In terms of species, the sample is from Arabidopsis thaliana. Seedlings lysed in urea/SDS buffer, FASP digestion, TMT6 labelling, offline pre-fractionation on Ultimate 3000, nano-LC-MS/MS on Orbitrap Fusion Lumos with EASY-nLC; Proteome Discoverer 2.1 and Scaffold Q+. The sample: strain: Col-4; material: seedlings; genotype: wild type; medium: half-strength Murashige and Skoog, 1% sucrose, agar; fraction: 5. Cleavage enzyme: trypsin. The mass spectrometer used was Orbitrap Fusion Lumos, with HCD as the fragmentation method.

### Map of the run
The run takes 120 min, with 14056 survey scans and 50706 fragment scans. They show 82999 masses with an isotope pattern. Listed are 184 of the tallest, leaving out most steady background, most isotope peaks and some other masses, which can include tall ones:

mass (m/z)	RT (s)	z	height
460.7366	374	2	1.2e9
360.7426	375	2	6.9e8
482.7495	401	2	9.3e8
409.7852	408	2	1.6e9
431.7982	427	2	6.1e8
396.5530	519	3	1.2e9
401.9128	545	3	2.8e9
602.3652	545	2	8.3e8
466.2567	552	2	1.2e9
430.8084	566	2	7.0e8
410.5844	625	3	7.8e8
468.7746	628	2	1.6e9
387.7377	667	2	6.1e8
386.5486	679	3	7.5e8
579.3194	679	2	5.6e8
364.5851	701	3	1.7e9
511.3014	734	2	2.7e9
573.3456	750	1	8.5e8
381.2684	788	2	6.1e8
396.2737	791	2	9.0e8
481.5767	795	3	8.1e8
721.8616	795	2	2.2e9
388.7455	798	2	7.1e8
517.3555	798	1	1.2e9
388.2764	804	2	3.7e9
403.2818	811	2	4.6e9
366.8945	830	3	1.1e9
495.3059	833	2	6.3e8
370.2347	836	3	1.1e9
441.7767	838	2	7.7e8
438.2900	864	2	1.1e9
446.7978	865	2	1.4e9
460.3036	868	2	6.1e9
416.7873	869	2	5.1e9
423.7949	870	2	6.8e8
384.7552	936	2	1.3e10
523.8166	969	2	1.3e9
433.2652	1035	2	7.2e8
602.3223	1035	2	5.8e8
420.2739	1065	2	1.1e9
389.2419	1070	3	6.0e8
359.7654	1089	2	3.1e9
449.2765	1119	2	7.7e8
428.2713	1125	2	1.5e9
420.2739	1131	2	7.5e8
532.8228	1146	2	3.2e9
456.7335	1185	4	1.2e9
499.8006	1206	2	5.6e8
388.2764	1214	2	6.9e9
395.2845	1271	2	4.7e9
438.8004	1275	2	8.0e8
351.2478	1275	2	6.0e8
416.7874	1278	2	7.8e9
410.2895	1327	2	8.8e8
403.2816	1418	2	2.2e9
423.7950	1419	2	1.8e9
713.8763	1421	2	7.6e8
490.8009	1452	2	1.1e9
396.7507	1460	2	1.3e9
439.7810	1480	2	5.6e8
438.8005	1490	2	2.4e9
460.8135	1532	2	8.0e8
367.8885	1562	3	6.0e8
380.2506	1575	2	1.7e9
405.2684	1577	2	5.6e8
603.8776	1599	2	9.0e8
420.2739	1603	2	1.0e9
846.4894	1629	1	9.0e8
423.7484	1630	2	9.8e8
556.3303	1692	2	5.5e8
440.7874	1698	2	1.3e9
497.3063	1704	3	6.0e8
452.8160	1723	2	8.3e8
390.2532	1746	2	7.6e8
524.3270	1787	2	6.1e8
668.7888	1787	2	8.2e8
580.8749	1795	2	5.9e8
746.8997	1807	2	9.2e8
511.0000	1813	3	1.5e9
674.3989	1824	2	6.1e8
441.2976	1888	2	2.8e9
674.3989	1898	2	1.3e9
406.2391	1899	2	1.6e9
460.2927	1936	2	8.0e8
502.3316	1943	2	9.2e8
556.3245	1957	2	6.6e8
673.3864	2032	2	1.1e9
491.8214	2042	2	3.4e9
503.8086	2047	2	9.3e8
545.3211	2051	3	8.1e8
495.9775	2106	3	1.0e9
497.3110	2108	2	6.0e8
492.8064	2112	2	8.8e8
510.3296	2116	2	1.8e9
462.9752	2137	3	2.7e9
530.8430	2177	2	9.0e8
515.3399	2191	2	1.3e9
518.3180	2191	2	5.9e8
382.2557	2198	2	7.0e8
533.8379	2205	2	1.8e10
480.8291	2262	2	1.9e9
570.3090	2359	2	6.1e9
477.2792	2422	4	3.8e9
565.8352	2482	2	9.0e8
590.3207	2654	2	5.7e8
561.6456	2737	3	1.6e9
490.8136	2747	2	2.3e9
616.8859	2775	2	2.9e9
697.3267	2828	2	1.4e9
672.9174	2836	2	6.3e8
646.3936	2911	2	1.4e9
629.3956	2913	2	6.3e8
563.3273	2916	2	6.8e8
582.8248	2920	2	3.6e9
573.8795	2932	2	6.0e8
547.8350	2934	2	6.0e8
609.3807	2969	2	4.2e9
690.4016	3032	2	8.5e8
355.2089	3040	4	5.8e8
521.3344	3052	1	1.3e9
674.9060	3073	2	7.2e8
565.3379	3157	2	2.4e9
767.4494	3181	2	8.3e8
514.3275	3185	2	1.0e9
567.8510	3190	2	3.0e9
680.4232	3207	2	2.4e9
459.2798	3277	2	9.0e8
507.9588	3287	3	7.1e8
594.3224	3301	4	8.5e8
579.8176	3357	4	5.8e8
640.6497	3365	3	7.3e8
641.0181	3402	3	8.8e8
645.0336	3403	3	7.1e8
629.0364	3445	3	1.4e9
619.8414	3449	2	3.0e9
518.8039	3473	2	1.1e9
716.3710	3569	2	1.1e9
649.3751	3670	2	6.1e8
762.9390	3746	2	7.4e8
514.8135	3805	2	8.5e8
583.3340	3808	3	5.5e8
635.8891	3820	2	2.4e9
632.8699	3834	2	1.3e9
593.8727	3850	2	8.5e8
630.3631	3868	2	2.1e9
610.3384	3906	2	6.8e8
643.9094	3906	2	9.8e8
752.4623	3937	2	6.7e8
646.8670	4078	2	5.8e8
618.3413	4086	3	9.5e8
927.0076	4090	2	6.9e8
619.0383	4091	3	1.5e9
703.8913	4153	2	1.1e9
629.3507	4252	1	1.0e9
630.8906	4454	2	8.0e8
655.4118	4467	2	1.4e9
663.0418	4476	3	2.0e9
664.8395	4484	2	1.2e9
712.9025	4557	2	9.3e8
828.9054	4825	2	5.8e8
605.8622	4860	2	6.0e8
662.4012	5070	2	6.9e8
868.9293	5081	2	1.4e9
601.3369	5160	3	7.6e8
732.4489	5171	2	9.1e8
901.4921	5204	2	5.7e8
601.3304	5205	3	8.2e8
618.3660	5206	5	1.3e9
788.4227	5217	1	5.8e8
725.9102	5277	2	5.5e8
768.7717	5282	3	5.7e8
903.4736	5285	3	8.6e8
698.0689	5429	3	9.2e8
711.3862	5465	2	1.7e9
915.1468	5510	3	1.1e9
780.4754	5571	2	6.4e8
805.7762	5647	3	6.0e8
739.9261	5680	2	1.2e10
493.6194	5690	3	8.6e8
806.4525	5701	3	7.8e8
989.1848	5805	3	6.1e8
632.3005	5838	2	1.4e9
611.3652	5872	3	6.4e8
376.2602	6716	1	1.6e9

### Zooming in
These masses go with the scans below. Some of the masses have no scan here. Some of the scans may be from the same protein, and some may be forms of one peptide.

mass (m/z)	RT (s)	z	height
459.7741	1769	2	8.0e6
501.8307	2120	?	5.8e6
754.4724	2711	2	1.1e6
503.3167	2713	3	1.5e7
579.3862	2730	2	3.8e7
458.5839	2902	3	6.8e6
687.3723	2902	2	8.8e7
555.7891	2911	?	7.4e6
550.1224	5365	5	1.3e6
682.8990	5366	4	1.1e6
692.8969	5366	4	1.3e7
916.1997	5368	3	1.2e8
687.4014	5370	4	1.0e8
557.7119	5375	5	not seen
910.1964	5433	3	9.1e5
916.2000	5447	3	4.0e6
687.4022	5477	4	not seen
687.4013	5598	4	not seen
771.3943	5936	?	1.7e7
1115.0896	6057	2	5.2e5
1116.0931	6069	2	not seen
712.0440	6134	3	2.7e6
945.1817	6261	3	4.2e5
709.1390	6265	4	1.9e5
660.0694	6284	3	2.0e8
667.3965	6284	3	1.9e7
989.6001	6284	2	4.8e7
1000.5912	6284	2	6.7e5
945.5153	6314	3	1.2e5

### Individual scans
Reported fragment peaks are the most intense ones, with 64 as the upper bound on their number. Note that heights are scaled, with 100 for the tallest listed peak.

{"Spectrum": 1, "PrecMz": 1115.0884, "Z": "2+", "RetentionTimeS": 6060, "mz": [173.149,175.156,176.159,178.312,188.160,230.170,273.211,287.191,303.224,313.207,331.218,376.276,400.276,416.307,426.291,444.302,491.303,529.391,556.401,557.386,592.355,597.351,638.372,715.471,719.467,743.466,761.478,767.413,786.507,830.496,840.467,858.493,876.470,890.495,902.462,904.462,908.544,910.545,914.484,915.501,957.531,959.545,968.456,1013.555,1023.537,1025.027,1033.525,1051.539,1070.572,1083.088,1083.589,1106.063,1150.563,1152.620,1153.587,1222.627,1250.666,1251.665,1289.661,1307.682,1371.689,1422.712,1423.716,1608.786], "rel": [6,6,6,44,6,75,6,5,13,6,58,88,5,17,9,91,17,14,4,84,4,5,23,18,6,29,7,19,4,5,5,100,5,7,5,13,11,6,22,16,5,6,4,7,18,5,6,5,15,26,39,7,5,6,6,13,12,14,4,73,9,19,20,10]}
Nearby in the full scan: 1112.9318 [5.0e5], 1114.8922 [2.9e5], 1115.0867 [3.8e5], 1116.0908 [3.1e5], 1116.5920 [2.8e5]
Assignment: [TMT6plex]-TIIWN[Deamidated]GPM[Oxidation]GVFEFDK[TMT6plex] [highly likely]
Source protein: Phosphoglycerate kinase 3, cytosolic (PGK3, Q9SAJ4)
Peak identities:
230.170	whole tag
303.224	a1
331.218	b1
376.276	y1
416.307	a2
426.291	b2-H2O
444.302	b2
491.303	y2
529.391	a3
557.386	b3
638.372	y3
715.471	a4
743.466	b4
767.413	y4
830.496	a5
858.493	b5
914.484	y5
1013.555	y6
1070.572	y7
1083.088	parent-CH4SO^2
1083.589	parent-CH4SO^2 iso1
1152.620	b9-CH4SO
1250.666	y9-CH4SO
1251.665	y9-CH4SO iso1
1307.682	y10-CH4SO
1371.689	y10
1422.712	y11-CH4SO
1423.716	y11-CH4SO iso1
1608.786	y12-CH4SO

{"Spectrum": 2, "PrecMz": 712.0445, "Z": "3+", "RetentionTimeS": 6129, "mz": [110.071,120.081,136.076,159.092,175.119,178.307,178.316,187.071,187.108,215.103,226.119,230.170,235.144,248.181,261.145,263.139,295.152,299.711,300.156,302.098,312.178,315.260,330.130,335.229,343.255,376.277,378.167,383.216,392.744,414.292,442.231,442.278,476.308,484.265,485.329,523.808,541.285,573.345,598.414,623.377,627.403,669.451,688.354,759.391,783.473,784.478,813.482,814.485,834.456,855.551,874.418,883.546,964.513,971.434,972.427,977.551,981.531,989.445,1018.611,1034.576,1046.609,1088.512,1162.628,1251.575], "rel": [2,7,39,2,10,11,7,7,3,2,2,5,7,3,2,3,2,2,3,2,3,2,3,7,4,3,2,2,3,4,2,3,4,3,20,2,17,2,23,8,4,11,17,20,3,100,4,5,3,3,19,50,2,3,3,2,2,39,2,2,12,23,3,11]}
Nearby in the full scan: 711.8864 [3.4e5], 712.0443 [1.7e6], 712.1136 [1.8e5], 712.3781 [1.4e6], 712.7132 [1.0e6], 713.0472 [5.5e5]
Assignment: [TMT6plex]-LAALADVYVN[Deamidated]DAFGTAHR [almost certain]
Source protein: Phosphoglycerate kinase 3, cytosolic (PGK3, Q9SAJ4)
Peak identities:
110.071	H immonium
120.081	F immonium
136.076	Y immonium
175.119	y1
187.071	AD internal
187.108	DV-CO internal
215.103	DV internal
230.170	whole tag
235.144	VY-CO internal
263.139	VY internal
295.152	y2-NH3
300.156	LAD internal
302.098	N[Deamidated]DA internal
312.178	y2
315.260	a1
330.130	VN[Deamidated]D internal
343.255	b1
378.167	DVY internal
383.216	y3
414.292	b2
484.265	y4
485.329	b3
541.285	y5
598.414	b4
669.451	b5
688.354	y6
759.391	y7
784.478	b6
855.551	a7
874.418	y8
883.546	b7
971.434	y9-H2O
972.427	y9-NH3
989.445	y9
1018.611	a8
1046.609	b8
1088.512	y10
1251.575	y11

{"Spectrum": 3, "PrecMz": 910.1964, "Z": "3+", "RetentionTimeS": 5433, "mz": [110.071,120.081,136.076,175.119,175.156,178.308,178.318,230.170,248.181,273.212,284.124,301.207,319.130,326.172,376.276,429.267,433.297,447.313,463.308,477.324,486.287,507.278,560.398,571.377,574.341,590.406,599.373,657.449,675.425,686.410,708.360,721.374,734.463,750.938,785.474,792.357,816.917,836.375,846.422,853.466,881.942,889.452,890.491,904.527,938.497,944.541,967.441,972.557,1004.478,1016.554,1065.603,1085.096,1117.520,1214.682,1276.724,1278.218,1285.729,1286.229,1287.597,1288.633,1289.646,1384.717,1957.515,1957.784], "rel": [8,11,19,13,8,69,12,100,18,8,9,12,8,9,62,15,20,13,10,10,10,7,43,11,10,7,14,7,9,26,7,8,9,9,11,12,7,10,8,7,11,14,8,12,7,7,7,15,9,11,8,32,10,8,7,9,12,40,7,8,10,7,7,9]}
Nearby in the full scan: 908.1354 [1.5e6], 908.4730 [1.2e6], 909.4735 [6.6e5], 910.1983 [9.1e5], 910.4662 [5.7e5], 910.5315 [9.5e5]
Assignment: [TMT6plex]-AQGLSVGSSLVEED[Dehydrated]K[TMT6plex]LDLAK[TMT6plex] [about even] or [TMT6plex]-AQGLSVGSSLVE[Dehydrated]EDK[TMT6plex]LDLAK[TMT6plex] [less likely] or [TMT6plex]-AQGLSVGSSLVEE[Dehydrated]DK[TMT6plex]LDLAK[TMT6plex] [less likely]
Source protein: Phosphoglycerate kinase 3, cytosolic (PGK3, Q9SAJ4)
Peak identities (best match):
230.170	whole tag
273.212	a1
301.207	b1
376.276	y1
429.267	b2
447.313	y2
486.287	b3
560.398	y3
571.377	a4
599.373	b4
675.425	y4
686.410	b5
750.938	y9^2
785.474	b6
904.527	parent-NH3^3
972.557	y14^2
1016.554	b9
1065.603	y16^2
1085.096	b17^2
1214.682	y19^2

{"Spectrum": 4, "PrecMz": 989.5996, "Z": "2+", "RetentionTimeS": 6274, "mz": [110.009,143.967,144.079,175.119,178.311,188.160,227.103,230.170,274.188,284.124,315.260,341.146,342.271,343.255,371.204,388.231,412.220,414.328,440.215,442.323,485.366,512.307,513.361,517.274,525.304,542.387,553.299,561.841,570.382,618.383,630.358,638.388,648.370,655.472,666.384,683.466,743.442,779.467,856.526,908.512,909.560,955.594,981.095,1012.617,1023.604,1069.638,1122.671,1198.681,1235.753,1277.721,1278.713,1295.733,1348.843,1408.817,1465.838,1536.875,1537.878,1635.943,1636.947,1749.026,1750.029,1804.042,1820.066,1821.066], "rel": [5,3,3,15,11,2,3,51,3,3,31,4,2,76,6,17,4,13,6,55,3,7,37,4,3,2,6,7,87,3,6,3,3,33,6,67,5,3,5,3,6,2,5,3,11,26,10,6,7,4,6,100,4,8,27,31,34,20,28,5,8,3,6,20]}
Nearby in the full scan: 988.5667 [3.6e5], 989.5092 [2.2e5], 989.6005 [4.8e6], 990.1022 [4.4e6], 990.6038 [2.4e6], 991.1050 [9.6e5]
Assignment: [TMT6plex]-LVAGLPEGGVLLLENVR [almost certain]
Source protein: Phosphoglycerate kinase 3, cytosolic (PGK3, Q9SAJ4)
Peak identities:
175.119	y1
227.103	PE internal
230.170	whole tag
274.188	y2
284.124	PEG internal
315.260	a1
341.146	PEGG internal
343.255	b1
371.204	y3-NH3
388.231	y3
414.328	a2
440.215	PEGGV internal
442.323	b2
485.366	a3
513.361	b3
517.274	y4
542.387	a4
553.299	PEGGVL internal
570.382	b4
630.358	y5
648.370	y12^2
655.472	a5
683.466	b5
743.442	y6
856.526	y7
909.560	b7
955.594	y8
981.095	parent-NH3^2
1012.617	y9
1023.604	b9
1069.638	y10
1122.671	b10
1198.681	y11
1235.753	b11
1277.721	y12-H2O
1278.713	y12-NH3
1295.733	y12
1348.843	b12
1408.817	y13
1465.838	y14
1536.875	y15
1537.878	y15 iso1
1635.943	y16
1636.947	y16 iso1

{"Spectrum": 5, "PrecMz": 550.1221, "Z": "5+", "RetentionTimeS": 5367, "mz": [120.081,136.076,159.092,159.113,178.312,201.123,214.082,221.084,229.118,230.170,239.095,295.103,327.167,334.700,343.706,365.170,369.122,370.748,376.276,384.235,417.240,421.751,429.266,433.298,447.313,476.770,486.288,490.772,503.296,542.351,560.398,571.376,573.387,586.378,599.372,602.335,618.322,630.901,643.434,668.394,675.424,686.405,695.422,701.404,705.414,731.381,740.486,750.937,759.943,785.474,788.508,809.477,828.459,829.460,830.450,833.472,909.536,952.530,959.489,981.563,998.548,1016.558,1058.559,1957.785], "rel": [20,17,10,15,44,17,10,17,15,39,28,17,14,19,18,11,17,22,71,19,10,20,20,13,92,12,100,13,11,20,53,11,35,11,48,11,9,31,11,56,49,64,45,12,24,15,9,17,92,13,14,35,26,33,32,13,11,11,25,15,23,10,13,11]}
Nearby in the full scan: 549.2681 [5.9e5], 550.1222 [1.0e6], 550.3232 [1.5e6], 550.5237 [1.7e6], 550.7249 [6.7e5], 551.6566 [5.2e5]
Assignment: [TMT6plex]-AQGLSVGSSLVEEDK[TMT6plex]LDLAK[TMT6plex] [almost certain]
Source protein: Phosphoglycerate kinase 3, cytosolic (PGK3, Q9SAJ4)
Peak identities:
201.123	LS internal
229.118	VE internal
230.170	whole tag
376.276	y1
429.266	b2
447.313	y2
486.288	b3
560.398	y3
571.376	a4
573.387	y6^2
586.378	DK[TMT6plex]L internal
599.372	b4
602.335	EDK[TMT6plex] internal
630.901	y7^2
668.394	b5-H2O
675.424	y4
686.405	b5
695.422	y8^2
701.404	DK[TMT6plex]LD internal
731.381	EEDK[TMT6plex] internal
750.937	y9-H2O^2
759.943	y9^2
785.474	b6
788.508	y5
809.477	y10^2
909.536	y12^2
981.563	y14^2
998.548	b9-H2O
1016.558	b9

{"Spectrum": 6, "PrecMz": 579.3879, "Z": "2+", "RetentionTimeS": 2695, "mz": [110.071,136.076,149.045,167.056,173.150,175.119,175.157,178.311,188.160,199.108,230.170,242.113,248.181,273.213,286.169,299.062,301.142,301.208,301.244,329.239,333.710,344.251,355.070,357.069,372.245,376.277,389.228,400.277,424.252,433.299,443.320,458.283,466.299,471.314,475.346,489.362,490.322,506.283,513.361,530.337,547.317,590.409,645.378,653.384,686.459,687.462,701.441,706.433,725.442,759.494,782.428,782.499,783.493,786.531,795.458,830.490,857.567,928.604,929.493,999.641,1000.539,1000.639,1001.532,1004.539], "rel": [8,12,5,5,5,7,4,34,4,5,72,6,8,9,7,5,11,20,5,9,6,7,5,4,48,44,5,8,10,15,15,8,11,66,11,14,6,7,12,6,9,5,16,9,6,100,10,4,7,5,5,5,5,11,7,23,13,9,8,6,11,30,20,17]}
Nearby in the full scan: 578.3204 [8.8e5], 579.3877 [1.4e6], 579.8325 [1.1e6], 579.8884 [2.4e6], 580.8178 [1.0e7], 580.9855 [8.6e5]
Assignment: [TMT6plex]-AAVPTIK[TMT6plex] [almost certain]
Source protein: Phosphoglycerate kinase 3, cytosolic (PGK3, Q9SAJ4)
Peak identities:
230.170	whole tag
273.213	a1
301.208	b1
344.251	a2
372.245	b2
376.277	y1
443.320	a3
471.314	b3
489.362	y2
590.409	y3
687.462	y4
782.499	b6
786.531	y5
857.567	y6

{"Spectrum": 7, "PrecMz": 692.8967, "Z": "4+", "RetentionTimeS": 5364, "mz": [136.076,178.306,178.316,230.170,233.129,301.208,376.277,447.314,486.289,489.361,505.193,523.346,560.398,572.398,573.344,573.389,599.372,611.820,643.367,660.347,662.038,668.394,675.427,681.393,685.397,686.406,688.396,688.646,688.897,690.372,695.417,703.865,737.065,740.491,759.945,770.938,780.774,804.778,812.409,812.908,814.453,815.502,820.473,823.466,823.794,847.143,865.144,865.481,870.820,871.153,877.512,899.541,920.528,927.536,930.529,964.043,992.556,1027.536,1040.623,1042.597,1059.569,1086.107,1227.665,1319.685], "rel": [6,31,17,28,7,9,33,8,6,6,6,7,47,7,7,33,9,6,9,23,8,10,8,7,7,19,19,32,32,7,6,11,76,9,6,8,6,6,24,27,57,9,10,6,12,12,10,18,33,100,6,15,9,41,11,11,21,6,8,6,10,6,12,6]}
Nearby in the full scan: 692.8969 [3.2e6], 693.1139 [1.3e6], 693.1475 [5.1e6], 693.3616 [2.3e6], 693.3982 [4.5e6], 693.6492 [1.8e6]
Relative to scan 5, the neutral mass is about 21.98 Da heavier. Shared peaks include scan 5's b4, b5, y1, y2, y3, y4, y6^2 and y8^2. Shifted by that mass, divided by the ion's charge: that scan's y9^2 to 770.938, y10^2 to 820.473, y12^2 to 920.528, y14^2 to 992.556.
Assignment: [TMT6plex]-AQGLSVGSSLVEEDK[TMT6plex]LDLAK[TMT6plex] + a sodium ion in place of a proton (+21.982 Da) (site open) [highly likely]
Source protein: Phosphoglycerate kinase 3, cytosolic (PGK3, Q9SAJ4)
Peak identities:
230.170	whole tag
301.208	b1
376.277	y1
447.314	y2
486.289	b3
560.398	y3
573.389	y6^2
599.372	b4
662.038	y14^3
668.394	b5-H2O
675.427	y4
686.406	b5
688.396	parent-H2O^4
688.646	parent-NH3^4
688.897	parent-NH3^4 iso1
695.417	y8^2
770.938	y9^2
780.774	y18^3
820.473	y10^2
823.466	y19^3
823.794	y19^3 iso1
920.528	y12^2
964.043	y13^2
992.556	y14^2

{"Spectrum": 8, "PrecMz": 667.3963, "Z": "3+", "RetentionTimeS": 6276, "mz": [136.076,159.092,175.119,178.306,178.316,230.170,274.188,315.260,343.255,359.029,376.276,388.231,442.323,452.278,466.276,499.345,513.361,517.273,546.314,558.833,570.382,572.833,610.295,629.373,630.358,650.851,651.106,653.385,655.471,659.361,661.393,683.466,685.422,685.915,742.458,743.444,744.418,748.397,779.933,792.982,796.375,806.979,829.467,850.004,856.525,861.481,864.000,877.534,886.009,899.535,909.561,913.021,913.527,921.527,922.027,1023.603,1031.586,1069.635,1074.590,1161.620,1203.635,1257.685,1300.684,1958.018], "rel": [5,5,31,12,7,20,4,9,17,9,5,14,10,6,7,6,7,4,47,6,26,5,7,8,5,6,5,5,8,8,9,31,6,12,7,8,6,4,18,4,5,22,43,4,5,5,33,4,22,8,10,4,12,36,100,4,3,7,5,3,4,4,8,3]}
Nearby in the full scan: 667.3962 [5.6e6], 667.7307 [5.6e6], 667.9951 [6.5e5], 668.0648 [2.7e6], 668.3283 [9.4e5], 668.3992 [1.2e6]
Assignment: no peptide assigned

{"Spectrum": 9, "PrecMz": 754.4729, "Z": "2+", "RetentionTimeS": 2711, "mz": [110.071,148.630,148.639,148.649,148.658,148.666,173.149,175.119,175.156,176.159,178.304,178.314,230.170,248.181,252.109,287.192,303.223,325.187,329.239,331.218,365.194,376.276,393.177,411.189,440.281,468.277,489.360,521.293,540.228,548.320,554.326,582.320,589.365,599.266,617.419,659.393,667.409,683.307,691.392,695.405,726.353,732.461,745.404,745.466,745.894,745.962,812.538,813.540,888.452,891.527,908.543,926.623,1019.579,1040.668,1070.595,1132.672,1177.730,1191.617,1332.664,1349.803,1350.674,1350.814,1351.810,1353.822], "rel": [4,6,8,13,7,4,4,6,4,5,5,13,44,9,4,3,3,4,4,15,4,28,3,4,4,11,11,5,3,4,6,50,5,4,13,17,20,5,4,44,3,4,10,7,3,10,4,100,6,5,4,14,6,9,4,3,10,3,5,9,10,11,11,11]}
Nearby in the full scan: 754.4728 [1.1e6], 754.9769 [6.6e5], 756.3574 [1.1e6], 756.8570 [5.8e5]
Assignment: [TMT6plex]-THNIPVQLK[TMT6plex] [almost certain]
Source protein: hypothetical protein (AT9943_LOCUS15496, A0A7G2F2L7)
Peak identities:
110.071	H immonium
230.170	whole tag
252.109	HN internal
303.223	a1
325.187	NIP internal
331.218	b1
365.194	HNI internal
376.276	y1
440.281	a2
468.277	b2
489.360	y2
554.326	a3
582.320	b3
589.365	y8^2
617.419	y3
667.409	a4
695.405	b4
745.466	parent-H2O^2
745.962	parent-NH3^2
813.540	y5
891.527	b6
926.623	y6
1019.579	b7
1040.668	y7
1132.672	b8
1177.730	y8

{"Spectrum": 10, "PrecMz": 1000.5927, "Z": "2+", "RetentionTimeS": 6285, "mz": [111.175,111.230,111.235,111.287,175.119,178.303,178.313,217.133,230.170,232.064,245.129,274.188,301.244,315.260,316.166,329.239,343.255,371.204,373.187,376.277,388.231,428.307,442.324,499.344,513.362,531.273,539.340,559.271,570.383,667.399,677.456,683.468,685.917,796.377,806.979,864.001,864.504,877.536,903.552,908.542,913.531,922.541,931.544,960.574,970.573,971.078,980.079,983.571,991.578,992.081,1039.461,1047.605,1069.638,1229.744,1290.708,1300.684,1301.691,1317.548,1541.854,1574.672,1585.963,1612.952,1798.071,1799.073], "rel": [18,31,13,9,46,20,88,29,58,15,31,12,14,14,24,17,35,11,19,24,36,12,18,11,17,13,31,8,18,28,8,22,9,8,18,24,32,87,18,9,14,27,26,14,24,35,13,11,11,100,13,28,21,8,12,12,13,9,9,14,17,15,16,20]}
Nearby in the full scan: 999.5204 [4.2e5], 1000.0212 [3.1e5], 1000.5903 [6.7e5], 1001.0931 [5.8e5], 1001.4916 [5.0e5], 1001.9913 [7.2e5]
Against scan 4, this peptide measures about 21.99 Da heavier. The peaks in common include that scan's b2, b3, b4, b5, y1, y2, y3 and y10. Moved by the same mass: scan 4's b7 to 931.544.
Assignment: [TMT6plex]-LVAGLPEGGVLLLENVR + a sodium ion in place of a proton (+21.982 Da) (site open) [highly likely]
Source protein: Phosphoglycerate kinase 3, cytosolic (PGK3, Q9SAJ4)
Peak identities:
175.119	y1
230.170	whole tag
274.188	y2
315.260	a1
343.255	b1
371.204	y3-NH3
388.231	y3
442.324	b2
513.362	b3
570.383	b4
683.468	b5
903.552	a7
913.531	b7-H2O
931.544	b7
991.578	parent-H2O^2
992.081	parent-NH3^2
1069.638	y10
1300.684	y12-NH3
1301.691	y12-NH3 iso1
1612.952	b14

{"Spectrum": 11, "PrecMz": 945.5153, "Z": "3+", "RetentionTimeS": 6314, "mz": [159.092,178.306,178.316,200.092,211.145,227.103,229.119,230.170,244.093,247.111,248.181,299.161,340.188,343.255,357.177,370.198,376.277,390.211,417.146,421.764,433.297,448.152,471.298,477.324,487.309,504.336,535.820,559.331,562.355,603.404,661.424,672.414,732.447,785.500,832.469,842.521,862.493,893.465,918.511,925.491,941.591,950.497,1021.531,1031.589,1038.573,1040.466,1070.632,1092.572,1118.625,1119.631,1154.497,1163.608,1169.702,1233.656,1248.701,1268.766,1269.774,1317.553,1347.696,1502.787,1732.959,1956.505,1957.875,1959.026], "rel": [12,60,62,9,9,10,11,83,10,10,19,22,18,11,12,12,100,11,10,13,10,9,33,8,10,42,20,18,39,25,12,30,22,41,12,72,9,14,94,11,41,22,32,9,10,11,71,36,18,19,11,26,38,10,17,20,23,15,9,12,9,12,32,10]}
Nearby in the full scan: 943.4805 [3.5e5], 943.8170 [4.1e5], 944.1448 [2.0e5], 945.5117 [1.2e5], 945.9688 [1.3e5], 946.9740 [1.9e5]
Assignment: [TMT6plex]-LSELLGVEVVM[Oxidation]ANDSIGEEVQK[TMT6plex] with an M+1 precursor [almost certain]
Source protein: Phosphoglycerate kinase 3, cytosolic (PGK3, Q9SAJ4)
Peak identities:
229.119	VE internal
230.170	whole tag
247.111	VM[Oxidation] internal
343.255	b1
357.177	EVQ internal
376.277	y1
448.152	M[Oxidation]AND internal
487.309	y2-NH3
504.336	y2
559.331	b3
603.404	y3
672.414	b4
732.447	y4
785.500	b5
842.521	b6
918.511	y6
941.591	b7
1031.589	y7
1070.632	b8
1118.625	y8
1119.631	y8 iso1
1169.702	b9
1233.656	y9
1268.766	b10
1269.774	b10 iso1
1347.696	y10

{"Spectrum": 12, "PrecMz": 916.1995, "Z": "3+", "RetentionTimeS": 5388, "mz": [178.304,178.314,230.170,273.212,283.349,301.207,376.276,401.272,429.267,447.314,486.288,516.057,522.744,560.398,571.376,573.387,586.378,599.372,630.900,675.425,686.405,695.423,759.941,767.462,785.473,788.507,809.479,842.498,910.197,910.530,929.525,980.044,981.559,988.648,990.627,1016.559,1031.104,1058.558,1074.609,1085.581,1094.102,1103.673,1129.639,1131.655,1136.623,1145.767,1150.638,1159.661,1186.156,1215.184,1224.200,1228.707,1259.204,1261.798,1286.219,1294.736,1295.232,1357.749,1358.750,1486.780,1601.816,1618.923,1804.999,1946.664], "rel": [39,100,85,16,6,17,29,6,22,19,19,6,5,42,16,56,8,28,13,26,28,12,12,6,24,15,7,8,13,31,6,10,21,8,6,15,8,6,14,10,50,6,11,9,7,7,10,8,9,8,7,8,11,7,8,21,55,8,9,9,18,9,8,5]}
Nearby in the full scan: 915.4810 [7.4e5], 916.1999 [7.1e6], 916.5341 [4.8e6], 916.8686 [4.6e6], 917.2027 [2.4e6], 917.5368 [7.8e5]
Same neutral mass as scan 5, at another charge and at about the same time. Shared peaks include that scan's y4, y5, y6^2, y7^2, y8^2, y9^2, y10^2 and y14^2.
Assignment: [TMT6plex]-AQGLSVGSSLVEEDK[TMT6plex]LDLAK[TMT6plex] [almost certain]
Source protein: Phosphoglycerate kinase 3, cytosolic (PGK3, Q9SAJ4)
Peak identities:
230.170	whole tag
273.212	a1
301.207	b1
376.276	y1
401.272	a2
429.267	b2
447.314	y2
486.288	b3
560.398	y3
571.376	a4
573.387	y6^2
586.378	DK[TMT6plex]L internal
599.372	b4
630.900	y7^2
675.425	y4
686.405	b5
695.423	y8^2
759.941	y9^2
767.462	b6-H2O
785.473	b6
788.507	y5
809.479	y10^2
842.498	b7
910.197	parent-H2O^3
910.530	parent-NH3^3
929.525	b8
980.044	b15^2
981.559	y14^2
1016.559	b9
1031.104	y15^2
1074.609	y16^2
1085.581	b17-NH3^2
1094.102	b17^2
1129.639	b10
1145.767	y6
1150.638	b18^2
1159.661	y18^2
1186.156	b19^2
1215.184	y19-NH3^2
1228.707	b11
1357.749	b12
1358.750	b12 iso1
1486.780	b13
1601.816	b14

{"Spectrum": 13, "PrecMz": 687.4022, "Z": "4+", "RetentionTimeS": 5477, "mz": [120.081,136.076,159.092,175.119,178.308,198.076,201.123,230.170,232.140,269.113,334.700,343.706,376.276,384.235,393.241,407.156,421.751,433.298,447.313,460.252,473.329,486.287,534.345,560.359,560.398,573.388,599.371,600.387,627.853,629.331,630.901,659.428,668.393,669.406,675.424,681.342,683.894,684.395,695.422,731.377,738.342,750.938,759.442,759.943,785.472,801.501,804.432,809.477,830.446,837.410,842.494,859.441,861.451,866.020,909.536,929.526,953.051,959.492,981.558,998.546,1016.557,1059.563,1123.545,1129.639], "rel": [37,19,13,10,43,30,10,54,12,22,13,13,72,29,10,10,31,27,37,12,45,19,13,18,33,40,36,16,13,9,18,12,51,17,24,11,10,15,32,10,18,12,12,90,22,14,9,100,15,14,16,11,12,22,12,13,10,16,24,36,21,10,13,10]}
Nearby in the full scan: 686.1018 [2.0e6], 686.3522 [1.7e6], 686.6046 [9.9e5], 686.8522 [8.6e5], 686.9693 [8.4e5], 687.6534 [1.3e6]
The same neutral mass as scan 12, in a different charge state. The peaks in common include scan 12's y3, y4, y6^2, y7^2, y8^2, y9^2, y10^2 and y14^2.
Assignment: [TMT6plex]-AQGLSVGSSLVEEDK[TMT6plex]LDLAK[TMT6plex] [almost certain]
Source protein: Phosphoglycerate kinase 3, cytosolic (PGK3, Q9SAJ4)
Peak identities:
201.123	LS internal
230.170	whole tag
376.276	y1
447.313	y2
486.287	b3
560.398	y3
573.388	y6^2
599.371	b4
630.901	y7^2
668.393	b5-H2O
675.424	y4
695.422	y8^2
731.377	EEDK[TMT6plex] internal
750.938	y9-H2O^2
759.943	y9^2
785.472	b6
809.477	y10^2
842.494	b7
866.020	y11^2
909.536	y12^2
929.526	b8
953.051	y13^2
981.558	y14^2
998.546	b9-H2O
1016.557	b9
1129.639	b10

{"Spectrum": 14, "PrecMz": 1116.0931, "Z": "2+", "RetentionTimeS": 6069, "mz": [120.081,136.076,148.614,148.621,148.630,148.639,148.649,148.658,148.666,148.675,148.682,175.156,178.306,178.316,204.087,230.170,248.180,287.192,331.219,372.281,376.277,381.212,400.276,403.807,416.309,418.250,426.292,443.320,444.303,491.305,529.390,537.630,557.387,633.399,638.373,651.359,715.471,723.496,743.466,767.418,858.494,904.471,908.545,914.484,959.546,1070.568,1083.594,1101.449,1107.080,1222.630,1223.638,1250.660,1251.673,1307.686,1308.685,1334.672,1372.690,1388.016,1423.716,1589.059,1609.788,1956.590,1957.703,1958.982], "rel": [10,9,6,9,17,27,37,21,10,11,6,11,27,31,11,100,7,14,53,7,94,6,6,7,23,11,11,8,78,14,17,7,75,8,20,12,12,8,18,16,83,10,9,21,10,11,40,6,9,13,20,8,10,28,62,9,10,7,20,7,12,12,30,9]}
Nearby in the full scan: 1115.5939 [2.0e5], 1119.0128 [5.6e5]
Assignment: [TMT6plex]-TIIWN[Deamidated]GPM[Oxidation]GVFEFDK[TMT6plex] with an M+2 precursor [highly likely]
Source protein: Phosphoglycerate kinase 3, cytosolic (PGK3, Q9SAJ4)
Peak identities:
120.081	F immonium
230.170	whole tag
331.219	b1
376.277	y1
416.309	a2
426.292	b2-H2O
444.303	b2
491.305	y2
529.390	a3
557.387	b3
638.373	y3
715.471	a4
743.466	b4
767.418	y4
858.494	b5
914.484	y5
1070.568	y7
1250.660	y9-CH4SO
1251.673	y9-CH4SO iso1
1307.686	y10-CH4SO
1308.685	y10-CH4SO iso1

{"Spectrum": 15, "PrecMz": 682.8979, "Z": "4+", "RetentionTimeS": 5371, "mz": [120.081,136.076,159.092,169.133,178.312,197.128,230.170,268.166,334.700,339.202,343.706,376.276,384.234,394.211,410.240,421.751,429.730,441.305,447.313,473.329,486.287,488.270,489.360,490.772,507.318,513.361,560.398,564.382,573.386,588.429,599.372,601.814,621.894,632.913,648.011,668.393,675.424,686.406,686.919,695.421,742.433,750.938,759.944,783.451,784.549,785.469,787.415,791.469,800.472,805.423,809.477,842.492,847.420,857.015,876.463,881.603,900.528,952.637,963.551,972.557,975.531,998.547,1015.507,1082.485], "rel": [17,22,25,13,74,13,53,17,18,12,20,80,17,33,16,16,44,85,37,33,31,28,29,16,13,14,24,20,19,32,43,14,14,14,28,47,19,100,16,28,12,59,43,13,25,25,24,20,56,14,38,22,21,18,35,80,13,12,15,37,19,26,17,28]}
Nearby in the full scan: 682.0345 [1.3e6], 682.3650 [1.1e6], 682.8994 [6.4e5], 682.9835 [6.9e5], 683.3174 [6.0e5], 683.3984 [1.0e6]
Assignment: not identified

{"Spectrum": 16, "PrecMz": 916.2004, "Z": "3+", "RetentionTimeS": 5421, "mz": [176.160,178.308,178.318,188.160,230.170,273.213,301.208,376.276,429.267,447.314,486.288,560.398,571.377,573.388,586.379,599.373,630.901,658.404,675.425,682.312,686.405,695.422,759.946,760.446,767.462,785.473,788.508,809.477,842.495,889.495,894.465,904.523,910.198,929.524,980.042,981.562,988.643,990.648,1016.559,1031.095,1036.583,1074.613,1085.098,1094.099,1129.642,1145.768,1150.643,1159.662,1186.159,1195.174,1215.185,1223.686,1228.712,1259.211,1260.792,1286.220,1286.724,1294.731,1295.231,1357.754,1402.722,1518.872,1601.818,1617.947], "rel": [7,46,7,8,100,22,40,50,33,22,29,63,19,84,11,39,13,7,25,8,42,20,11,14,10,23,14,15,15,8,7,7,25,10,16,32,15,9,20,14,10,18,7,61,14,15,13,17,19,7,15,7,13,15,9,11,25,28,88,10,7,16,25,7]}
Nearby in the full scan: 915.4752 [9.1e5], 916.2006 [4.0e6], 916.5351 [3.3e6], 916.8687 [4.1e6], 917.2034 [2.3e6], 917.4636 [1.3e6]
Same neutral mass as scan 13, in a different charge state. Shared peaks include that scan's y3, y4, y6^2, y7^2, y8^2, y9^2, y10^2 and y14^2.
Assignment: [TMT6plex]-AQGLSVGSSLVEEDK[TMT6plex]LDLAK[TMT6plex] [almost certain]
Source protein: Phosphoglycerate kinase 3, cytosolic (PGK3, Q9SAJ4)
Peak identities:
230.170	whole tag
273.213	a1
301.208	b1
376.276	y1
429.267	b2
447.314	y2
486.288	b3
560.398	y3
571.377	a4
573.388	y6^2
586.379	DK[TMT6plex]L internal
599.373	b4
630.901	y7^2
658.404	y4-NH3
675.425	y4
686.405	b5
695.422	y8^2
759.946	y9^2
760.446	y9^2 iso1
767.462	b6-H2O
785.473	b6
788.508	y5
809.477	y10^2
842.495	b7
910.198	parent-H2O^3
929.524	b8
980.042	b15^2
981.562	y14^2
1016.559	b9
1031.095	y15^2
1036.583	b16^2
1074.613	y16^2
1085.098	b17-H2O^2
1094.099	b17^2
1129.642	b10
1145.768	y6
1150.643	b18^2
1159.662	y18^2
1186.159	b19^2
1215.185	y19-NH3^2
1223.686	y19^2
1228.712	b11
1260.792	y7
1357.754	b12
1518.872	y9
1601.818	b14
1617.947	y10

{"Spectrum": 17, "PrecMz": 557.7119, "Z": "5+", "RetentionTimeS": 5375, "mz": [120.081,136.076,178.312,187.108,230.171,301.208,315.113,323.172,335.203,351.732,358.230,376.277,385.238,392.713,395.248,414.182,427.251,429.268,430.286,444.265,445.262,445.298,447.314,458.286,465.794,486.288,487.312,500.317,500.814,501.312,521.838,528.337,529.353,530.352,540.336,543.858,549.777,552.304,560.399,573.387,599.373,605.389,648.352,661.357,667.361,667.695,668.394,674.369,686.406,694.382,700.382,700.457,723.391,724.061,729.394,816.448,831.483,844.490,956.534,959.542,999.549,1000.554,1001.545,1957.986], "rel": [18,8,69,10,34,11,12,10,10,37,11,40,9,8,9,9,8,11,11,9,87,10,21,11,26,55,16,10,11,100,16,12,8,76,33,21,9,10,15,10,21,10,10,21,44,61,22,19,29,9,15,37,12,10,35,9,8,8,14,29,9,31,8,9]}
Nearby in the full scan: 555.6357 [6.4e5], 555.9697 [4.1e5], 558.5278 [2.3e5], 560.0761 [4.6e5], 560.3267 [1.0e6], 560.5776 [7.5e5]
Against scan 13, this peptide measures about 37.94 Da heavier. The peaks in common include scan 13's b3, b4, y1, y2, y3 and y6^2.
Assignment: [TMT6plex]-AQGLSVGSSLVEEDK[TMT6plex]LDLAK[TMT6plex] plus a calcium ion in place of two protons (+37.947 Da), site not determined [highly likely]
Source protein: Phosphoglycerate kinase 3, cytosolic (PGK3, Q9SAJ4)
Peak identities:
230.171	whole tag
301.208	b1
376.277	y1
429.268	b2
430.286	y2-NH3
447.314	y2
486.288	b3
560.399	y3
573.387	y6^2
599.373	b4
648.352	y13^3
667.361	y14^3
667.695	y14^3 iso1
668.394	b5-H2O
686.406	b5
700.382	y15^3
729.394	y16^3

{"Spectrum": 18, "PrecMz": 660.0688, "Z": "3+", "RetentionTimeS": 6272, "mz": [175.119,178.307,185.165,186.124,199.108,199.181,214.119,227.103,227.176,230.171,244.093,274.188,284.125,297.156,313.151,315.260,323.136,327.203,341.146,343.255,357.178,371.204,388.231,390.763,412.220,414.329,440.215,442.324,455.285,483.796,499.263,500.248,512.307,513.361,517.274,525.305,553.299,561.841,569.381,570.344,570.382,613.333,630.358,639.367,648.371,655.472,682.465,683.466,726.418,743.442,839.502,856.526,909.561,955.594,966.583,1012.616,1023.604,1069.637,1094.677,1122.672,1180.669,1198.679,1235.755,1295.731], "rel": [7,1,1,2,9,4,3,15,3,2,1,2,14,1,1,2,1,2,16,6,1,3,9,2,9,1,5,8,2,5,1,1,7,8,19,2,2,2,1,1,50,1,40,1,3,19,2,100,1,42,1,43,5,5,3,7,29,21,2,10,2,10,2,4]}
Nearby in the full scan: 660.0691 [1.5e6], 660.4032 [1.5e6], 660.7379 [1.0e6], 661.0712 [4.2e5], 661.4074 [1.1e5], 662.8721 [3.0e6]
Same neutral mass as scan 4, in a different charge state and at about the same time. Shared peaks include that scan's y6, y7, y8, y9, y10, y11, y12 and y12^2.
Assignment: [TMT6plex]-LVAGLPEGGVLLLENVR [almost certain]
Source protein: Phosphoglycerate kinase 3, cytosolic (PGK3, Q9SAJ4)
Peak identities:
175.119	y1
186.124	NV-CO internal
199.108	PE-CO internal
199.181	LL-CO internal
214.119	NV internal
227.103	PE internal
227.176	LL internal
230.171	whole tag
244.093	EN internal
274.188	y2
284.125	PEG internal
315.260	a1
327.203	GGVL internal
341.146	PEGG internal
343.255	b1
357.178	LEN internal
371.204	y3-NH3
388.231	y3
414.329	a2
440.215	PEGGV internal
442.324	b2
499.263	y4-H2O
500.248	y4-NH3
513.361	b3
517.274	y4
553.299	PEGGVL internal
570.382	b4
613.333	y5-NH3
630.358	y5
639.367	y12-H2O^2
648.371	y12^2
655.472	a5
683.466	b5
726.418	y6-NH3
743.442	y6
839.502	y7-NH3
856.526	y7
909.561	b7
955.594	y8
966.583	b8
1012.616	y9
1023.604	b9
1069.637	y10
1094.677	a10
1122.672	b10
1180.669	y11-H2O
1198.679	y11
1235.755	b11
1295.731	y12

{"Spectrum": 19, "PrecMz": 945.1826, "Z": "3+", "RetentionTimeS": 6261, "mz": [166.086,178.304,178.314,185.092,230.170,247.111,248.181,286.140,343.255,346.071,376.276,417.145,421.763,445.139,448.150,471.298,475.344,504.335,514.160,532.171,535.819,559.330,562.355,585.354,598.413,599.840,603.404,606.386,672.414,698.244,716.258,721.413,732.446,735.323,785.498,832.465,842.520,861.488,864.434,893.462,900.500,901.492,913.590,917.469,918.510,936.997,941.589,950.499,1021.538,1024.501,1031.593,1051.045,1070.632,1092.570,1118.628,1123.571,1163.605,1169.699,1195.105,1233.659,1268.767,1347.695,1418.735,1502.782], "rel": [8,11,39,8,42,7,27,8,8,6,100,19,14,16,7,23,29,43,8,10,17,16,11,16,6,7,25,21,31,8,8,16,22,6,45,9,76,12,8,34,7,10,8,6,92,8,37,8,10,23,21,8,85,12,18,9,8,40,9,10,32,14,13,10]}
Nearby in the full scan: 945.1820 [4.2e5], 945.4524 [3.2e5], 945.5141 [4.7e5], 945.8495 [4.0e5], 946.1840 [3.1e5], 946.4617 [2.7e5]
Assignment: [TMT6plex]-LSELLGVEVVM[Oxidation]ANDSIGEEVQK[TMT6plex] [almost certain]
Source protein: Phosphoglycerate kinase 3, cytosolic (PGK3, Q9SAJ4)
Peak identities:
230.170	whole tag
247.111	VM[Oxidation] internal
286.140	GVE internal
343.255	b1
376.276	y1
448.150	M[Oxidation]AND internal
504.335	y2
559.330	b3
603.404	y3
672.414	b4
732.446	y4
785.498	b5
842.520	b6
861.488	y5
900.500	y6-H2O
901.492	y6-NH3
913.590	a7
918.510	y6
941.589	b7
1031.593	y7
1070.632	b8
1118.628	y8
1169.699	b9
1233.659	y9
1268.767	b10
1347.695	y10
1418.735	y11

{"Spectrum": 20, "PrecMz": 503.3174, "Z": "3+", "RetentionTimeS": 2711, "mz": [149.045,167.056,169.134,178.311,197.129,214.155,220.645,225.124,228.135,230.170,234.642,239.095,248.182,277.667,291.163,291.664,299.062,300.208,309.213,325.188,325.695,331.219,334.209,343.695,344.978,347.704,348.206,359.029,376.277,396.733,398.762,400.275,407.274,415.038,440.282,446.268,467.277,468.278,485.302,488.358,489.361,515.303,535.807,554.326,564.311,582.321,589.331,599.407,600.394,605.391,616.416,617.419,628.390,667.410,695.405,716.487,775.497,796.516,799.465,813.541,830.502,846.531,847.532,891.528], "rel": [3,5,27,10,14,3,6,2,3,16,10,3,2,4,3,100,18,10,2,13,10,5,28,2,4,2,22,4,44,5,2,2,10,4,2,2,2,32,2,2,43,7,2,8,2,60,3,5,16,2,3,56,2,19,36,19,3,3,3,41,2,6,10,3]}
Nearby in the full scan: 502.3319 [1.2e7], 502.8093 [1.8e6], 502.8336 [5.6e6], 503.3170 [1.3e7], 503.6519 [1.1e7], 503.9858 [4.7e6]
The same neutral mass as scan 9, in a different charge state and at about the same time. The peaks in common include that scan's b2, b3, b4, b6, y1, y2, y3 and y5.
Assignment: [TMT6plex]-THNIPVQLK[TMT6plex] [almost certain]
Source protein: hypothetical protein (AT9943_LOCUS15496, A0A7G2F2L7)
Peak identities:
169.134	PV-CO internal
197.129	PV internal
228.135	NI internal
230.170	whole tag
234.642	b2^2
291.664	b3^2
309.213	y3^2
325.188	NIP internal
331.219	b1
348.206	b4^2
376.277	y1
396.733	b5^2
398.762	y5-NH3^2
407.274	y5^2
440.282	a2
446.268	b6^2
468.278	b2
489.361	y2
554.326	a3
564.311	b3-H2O
582.321	b3
599.407	y3-H2O
600.394	y3-NH3
617.419	y3
667.410	a4
695.405	b4
716.487	y4
796.516	y5-NH3
813.541	y5
891.528	b6

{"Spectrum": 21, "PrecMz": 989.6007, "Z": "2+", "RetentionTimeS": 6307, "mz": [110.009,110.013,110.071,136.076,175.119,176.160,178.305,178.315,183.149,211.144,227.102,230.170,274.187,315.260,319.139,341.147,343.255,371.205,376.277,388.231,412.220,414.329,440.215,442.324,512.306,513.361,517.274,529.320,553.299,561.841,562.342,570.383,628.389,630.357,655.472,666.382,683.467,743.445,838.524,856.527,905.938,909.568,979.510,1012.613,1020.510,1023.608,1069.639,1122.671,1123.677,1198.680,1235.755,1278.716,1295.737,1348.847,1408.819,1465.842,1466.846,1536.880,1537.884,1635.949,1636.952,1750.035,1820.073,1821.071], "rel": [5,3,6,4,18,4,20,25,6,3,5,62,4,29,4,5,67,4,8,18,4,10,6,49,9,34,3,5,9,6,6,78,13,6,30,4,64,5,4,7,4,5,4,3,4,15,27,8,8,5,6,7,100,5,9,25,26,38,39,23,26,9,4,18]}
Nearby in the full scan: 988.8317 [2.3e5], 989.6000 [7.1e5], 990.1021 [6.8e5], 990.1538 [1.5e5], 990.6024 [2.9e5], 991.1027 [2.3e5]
Same precursor as scan 4. Recurring here: scan 4's y9, y10, y11, y12, y13, y14, y15 and y16.
Assignment: [TMT6plex]-LVAGLPEGGVLLLENVR [almost certain]
Source protein: Phosphoglycerate kinase 3, cytosolic (PGK3, Q9SAJ4)
Peak identities:
175.119	y1
183.149	LP-CO internal
211.144	LP internal
227.102	PE internal
230.170	whole tag
274.187	y2
315.260	a1
341.147	PEGG internal
343.255	b1
371.205	y3-NH3
388.231	y3
414.329	a2
440.215	PEGGV internal
442.324	b2
513.361	b3
517.274	y4
553.299	PEGGVL internal
570.383	b4
630.357	y5
655.472	a5
683.467	b5
743.445	y6
838.524	y7-H2O
856.527	y7
909.568	b7
1012.613	y9
1023.608	b9
1069.639	y10
1122.671	b10
1123.677	b10 iso1
1198.680	y11
1235.755	b11
1278.716	y12-NH3
1295.737	y12
1348.847	b12
1408.819	y13
1465.842	y14
1466.846	y14 iso1
1536.880	y15
1537.884	y15 iso1
1635.949	y16
1636.952	y16 iso1

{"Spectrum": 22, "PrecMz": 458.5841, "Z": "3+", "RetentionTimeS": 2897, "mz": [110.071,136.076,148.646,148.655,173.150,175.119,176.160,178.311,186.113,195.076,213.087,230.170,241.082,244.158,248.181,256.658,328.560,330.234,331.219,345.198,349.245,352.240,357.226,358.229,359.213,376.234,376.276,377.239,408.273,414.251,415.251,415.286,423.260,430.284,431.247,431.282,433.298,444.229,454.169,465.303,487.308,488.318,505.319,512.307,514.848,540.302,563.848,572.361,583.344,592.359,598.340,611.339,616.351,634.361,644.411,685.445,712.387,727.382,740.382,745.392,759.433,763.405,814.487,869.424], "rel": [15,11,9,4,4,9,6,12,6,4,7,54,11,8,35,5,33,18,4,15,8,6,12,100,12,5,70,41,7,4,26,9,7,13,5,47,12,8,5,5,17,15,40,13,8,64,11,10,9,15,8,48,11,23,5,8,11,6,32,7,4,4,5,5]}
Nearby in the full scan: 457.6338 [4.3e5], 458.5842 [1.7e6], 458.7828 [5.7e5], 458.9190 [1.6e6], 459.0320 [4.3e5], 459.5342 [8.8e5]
Assignment: [TMT6plex]-FYAEEEK[TMT6plex] [almost certain]
Source protein: Phosphoglycerate kinase 3, cytosolic (PGK3, Q9SAJ4)
Peak identities:
136.076	Y immonium
230.170	whole tag
244.158	y2-H2O^2
349.245	a1
376.276	y1
377.239	b1
487.308	y2-H2O
505.319	y2
512.307	a2
540.302	b2
583.344	a3
611.339	b3
616.351	y3-H2O
634.361	y3
712.387	a4
740.382	b4
745.392	y4-H2O
763.405	y4
869.424	b5

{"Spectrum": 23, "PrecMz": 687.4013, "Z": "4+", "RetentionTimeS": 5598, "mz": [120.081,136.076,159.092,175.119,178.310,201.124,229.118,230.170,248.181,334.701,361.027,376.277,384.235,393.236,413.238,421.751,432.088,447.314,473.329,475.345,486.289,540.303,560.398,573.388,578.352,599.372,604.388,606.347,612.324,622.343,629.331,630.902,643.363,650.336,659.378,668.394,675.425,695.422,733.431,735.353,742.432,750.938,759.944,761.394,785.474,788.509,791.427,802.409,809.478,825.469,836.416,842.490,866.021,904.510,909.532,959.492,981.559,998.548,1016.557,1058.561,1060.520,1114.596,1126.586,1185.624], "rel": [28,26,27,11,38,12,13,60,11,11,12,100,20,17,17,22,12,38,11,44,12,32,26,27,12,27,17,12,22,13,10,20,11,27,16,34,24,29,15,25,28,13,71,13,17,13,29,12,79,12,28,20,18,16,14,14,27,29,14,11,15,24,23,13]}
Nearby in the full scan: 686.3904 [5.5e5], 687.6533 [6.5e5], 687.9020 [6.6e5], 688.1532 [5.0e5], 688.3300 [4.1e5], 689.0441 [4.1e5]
Same neutral mass as scan 12, at another charge, but 3 min later. The peaks in common include that scan's y4, y5, y6^2, y7^2, y8^2, y9^2, y10^2 and y14^2.
Assignment: [TMT6plex]-AQGLSVGSSLVEEDK[TMT6plex]LDLAK[TMT6plex] [almost certain]
Source protein: Phosphoglycerate kinase 3, cytosolic (PGK3, Q9SAJ4)
Peak identities:
201.124	LS internal
229.118	VE internal
230.170	whole tag
376.277	y1
413.238	LDLA internal
447.314	y2
486.289	b3
560.398	y3
573.388	y6^2
599.372	b4
630.902	y7^2
668.394	b5-H2O
675.425	y4
695.422	y8^2
750.938	y9-H2O^2
759.944	y9^2
785.474	b6
788.509	y5
809.478	y10^2
825.469	b7-NH3
842.490	b7
866.021	y11^2
909.532	y12^2
981.559	y14^2
998.548	b9-H2O
1016.557	b9

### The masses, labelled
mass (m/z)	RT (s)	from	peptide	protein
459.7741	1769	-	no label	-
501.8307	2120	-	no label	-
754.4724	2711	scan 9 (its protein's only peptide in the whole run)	[TMT6plex]-THNIPVQLK[TMT6plex]	hypothetical protein (A0A7G2F2L7) (rests on one peptide)
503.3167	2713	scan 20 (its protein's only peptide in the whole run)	[TMT6plex]-THNIPVQLK[TMT6plex]	hypothetical protein (A0A7G2F2L7) (rests on one peptide)
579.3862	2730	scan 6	[TMT6plex]-AAVPTIK[TMT6plex]	PGK3
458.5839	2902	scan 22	[TMT6plex]-FYAEEEK[TMT6plex]	PGK3
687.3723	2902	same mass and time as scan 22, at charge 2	[TMT6plex]-FYAEEEK[TMT6plex]	PGK3
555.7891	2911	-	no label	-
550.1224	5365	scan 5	[TMT6plex]-AQGLSVGSSLVEEDK[TMT6plex]LDLAK[TMT6plex]	PGK3
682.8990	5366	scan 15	no label	-
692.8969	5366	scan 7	[TMT6plex]-AQGLSVGSSLVEEDK[TMT6plex]LDLAK[TMT6plex], carrying a sodium ion in place of a proton (+21.982 Da) at an undetermined site	PGK3
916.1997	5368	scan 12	[TMT6plex]-AQGLSVGSSLVEEDK[TMT6plex]LDLAK[TMT6plex]	PGK3
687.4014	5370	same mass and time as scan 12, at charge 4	[TMT6plex]-AQGLSVGSSLVEEDK[TMT6plex]LDLAK[TMT6plex]	PGK3
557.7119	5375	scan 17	[TMT6plex]-AQGLSVGSSLVEEDK[TMT6plex]LDLAK[TMT6plex] with a calcium ion in place of two protons (+37.947 Da) (unlocalised)	PGK3
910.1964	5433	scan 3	[TMT6plex]-AQGLSVGSSLVEED[Dehydrated]K[TMT6plex]LDLAK[TMT6plex] (site uncertain)	PGK3
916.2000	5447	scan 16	[TMT6plex]-AQGLSVGSSLVEEDK[TMT6plex]LDLAK[TMT6plex]	PGK3
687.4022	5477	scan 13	[TMT6plex]-AQGLSVGSSLVEEDK[TMT6plex]LDLAK[TMT6plex]	PGK3
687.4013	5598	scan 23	[TMT6plex]-AQGLSVGSSLVEEDK[TMT6plex]LDLAK[TMT6plex]	PGK3
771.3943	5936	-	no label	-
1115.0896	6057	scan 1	[TMT6plex]-TIIWN[Deamidated]GPM[Oxidation]GVFEFDK[TMT6plex]	PGK3
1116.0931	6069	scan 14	[TMT6plex]-TIIWN[Deamidated]GPM[Oxidation]GVFEFDK[TMT6plex] with an M+2 precursor	PGK3
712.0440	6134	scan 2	[TMT6plex]-LAALADVYVN[Deamidated]DAFGTAHR	PGK3
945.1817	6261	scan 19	[TMT6plex]-LSELLGVEVVM[Oxidation]ANDSIGEEVQK[TMT6plex]	PGK3
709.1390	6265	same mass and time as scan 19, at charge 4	[TMT6plex]-LSELLGVEVVM[Oxidation]ANDSIGEEVQK[TMT6plex]	PGK3
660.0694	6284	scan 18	[TMT6plex]-LVAGLPEGGVLLLENVR	PGK3
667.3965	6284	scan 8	no label	-
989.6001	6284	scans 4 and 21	[TMT6plex]-LVAGLPEGGVLLLENVR	PGK3
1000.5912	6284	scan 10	[TMT6plex]-LVAGLPEGGVLLLENVR, carrying a sodium ion in place of a proton (+21.982 Da) at an undetermined site	PGK3
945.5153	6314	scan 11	[TMT6plex]-LSELLGVEVVM[Oxidation]ANDSIGEEVQK[TMT6plex] with an M+1 precursor	PGK3

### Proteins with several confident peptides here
- Scans 1, 2, 3, 4, 5, 6, 7, 10, 11, 12, 13, 14, 16, 17, 18, 19, 21, 22 and 23: 7 peptides of Phosphoglycerate kinase 3, cytosolic (PGK3, Q9SAJ4). These scans cover residues 44-50, 84-129, 138-155, 233-252 and 317-331 of its 401 residues.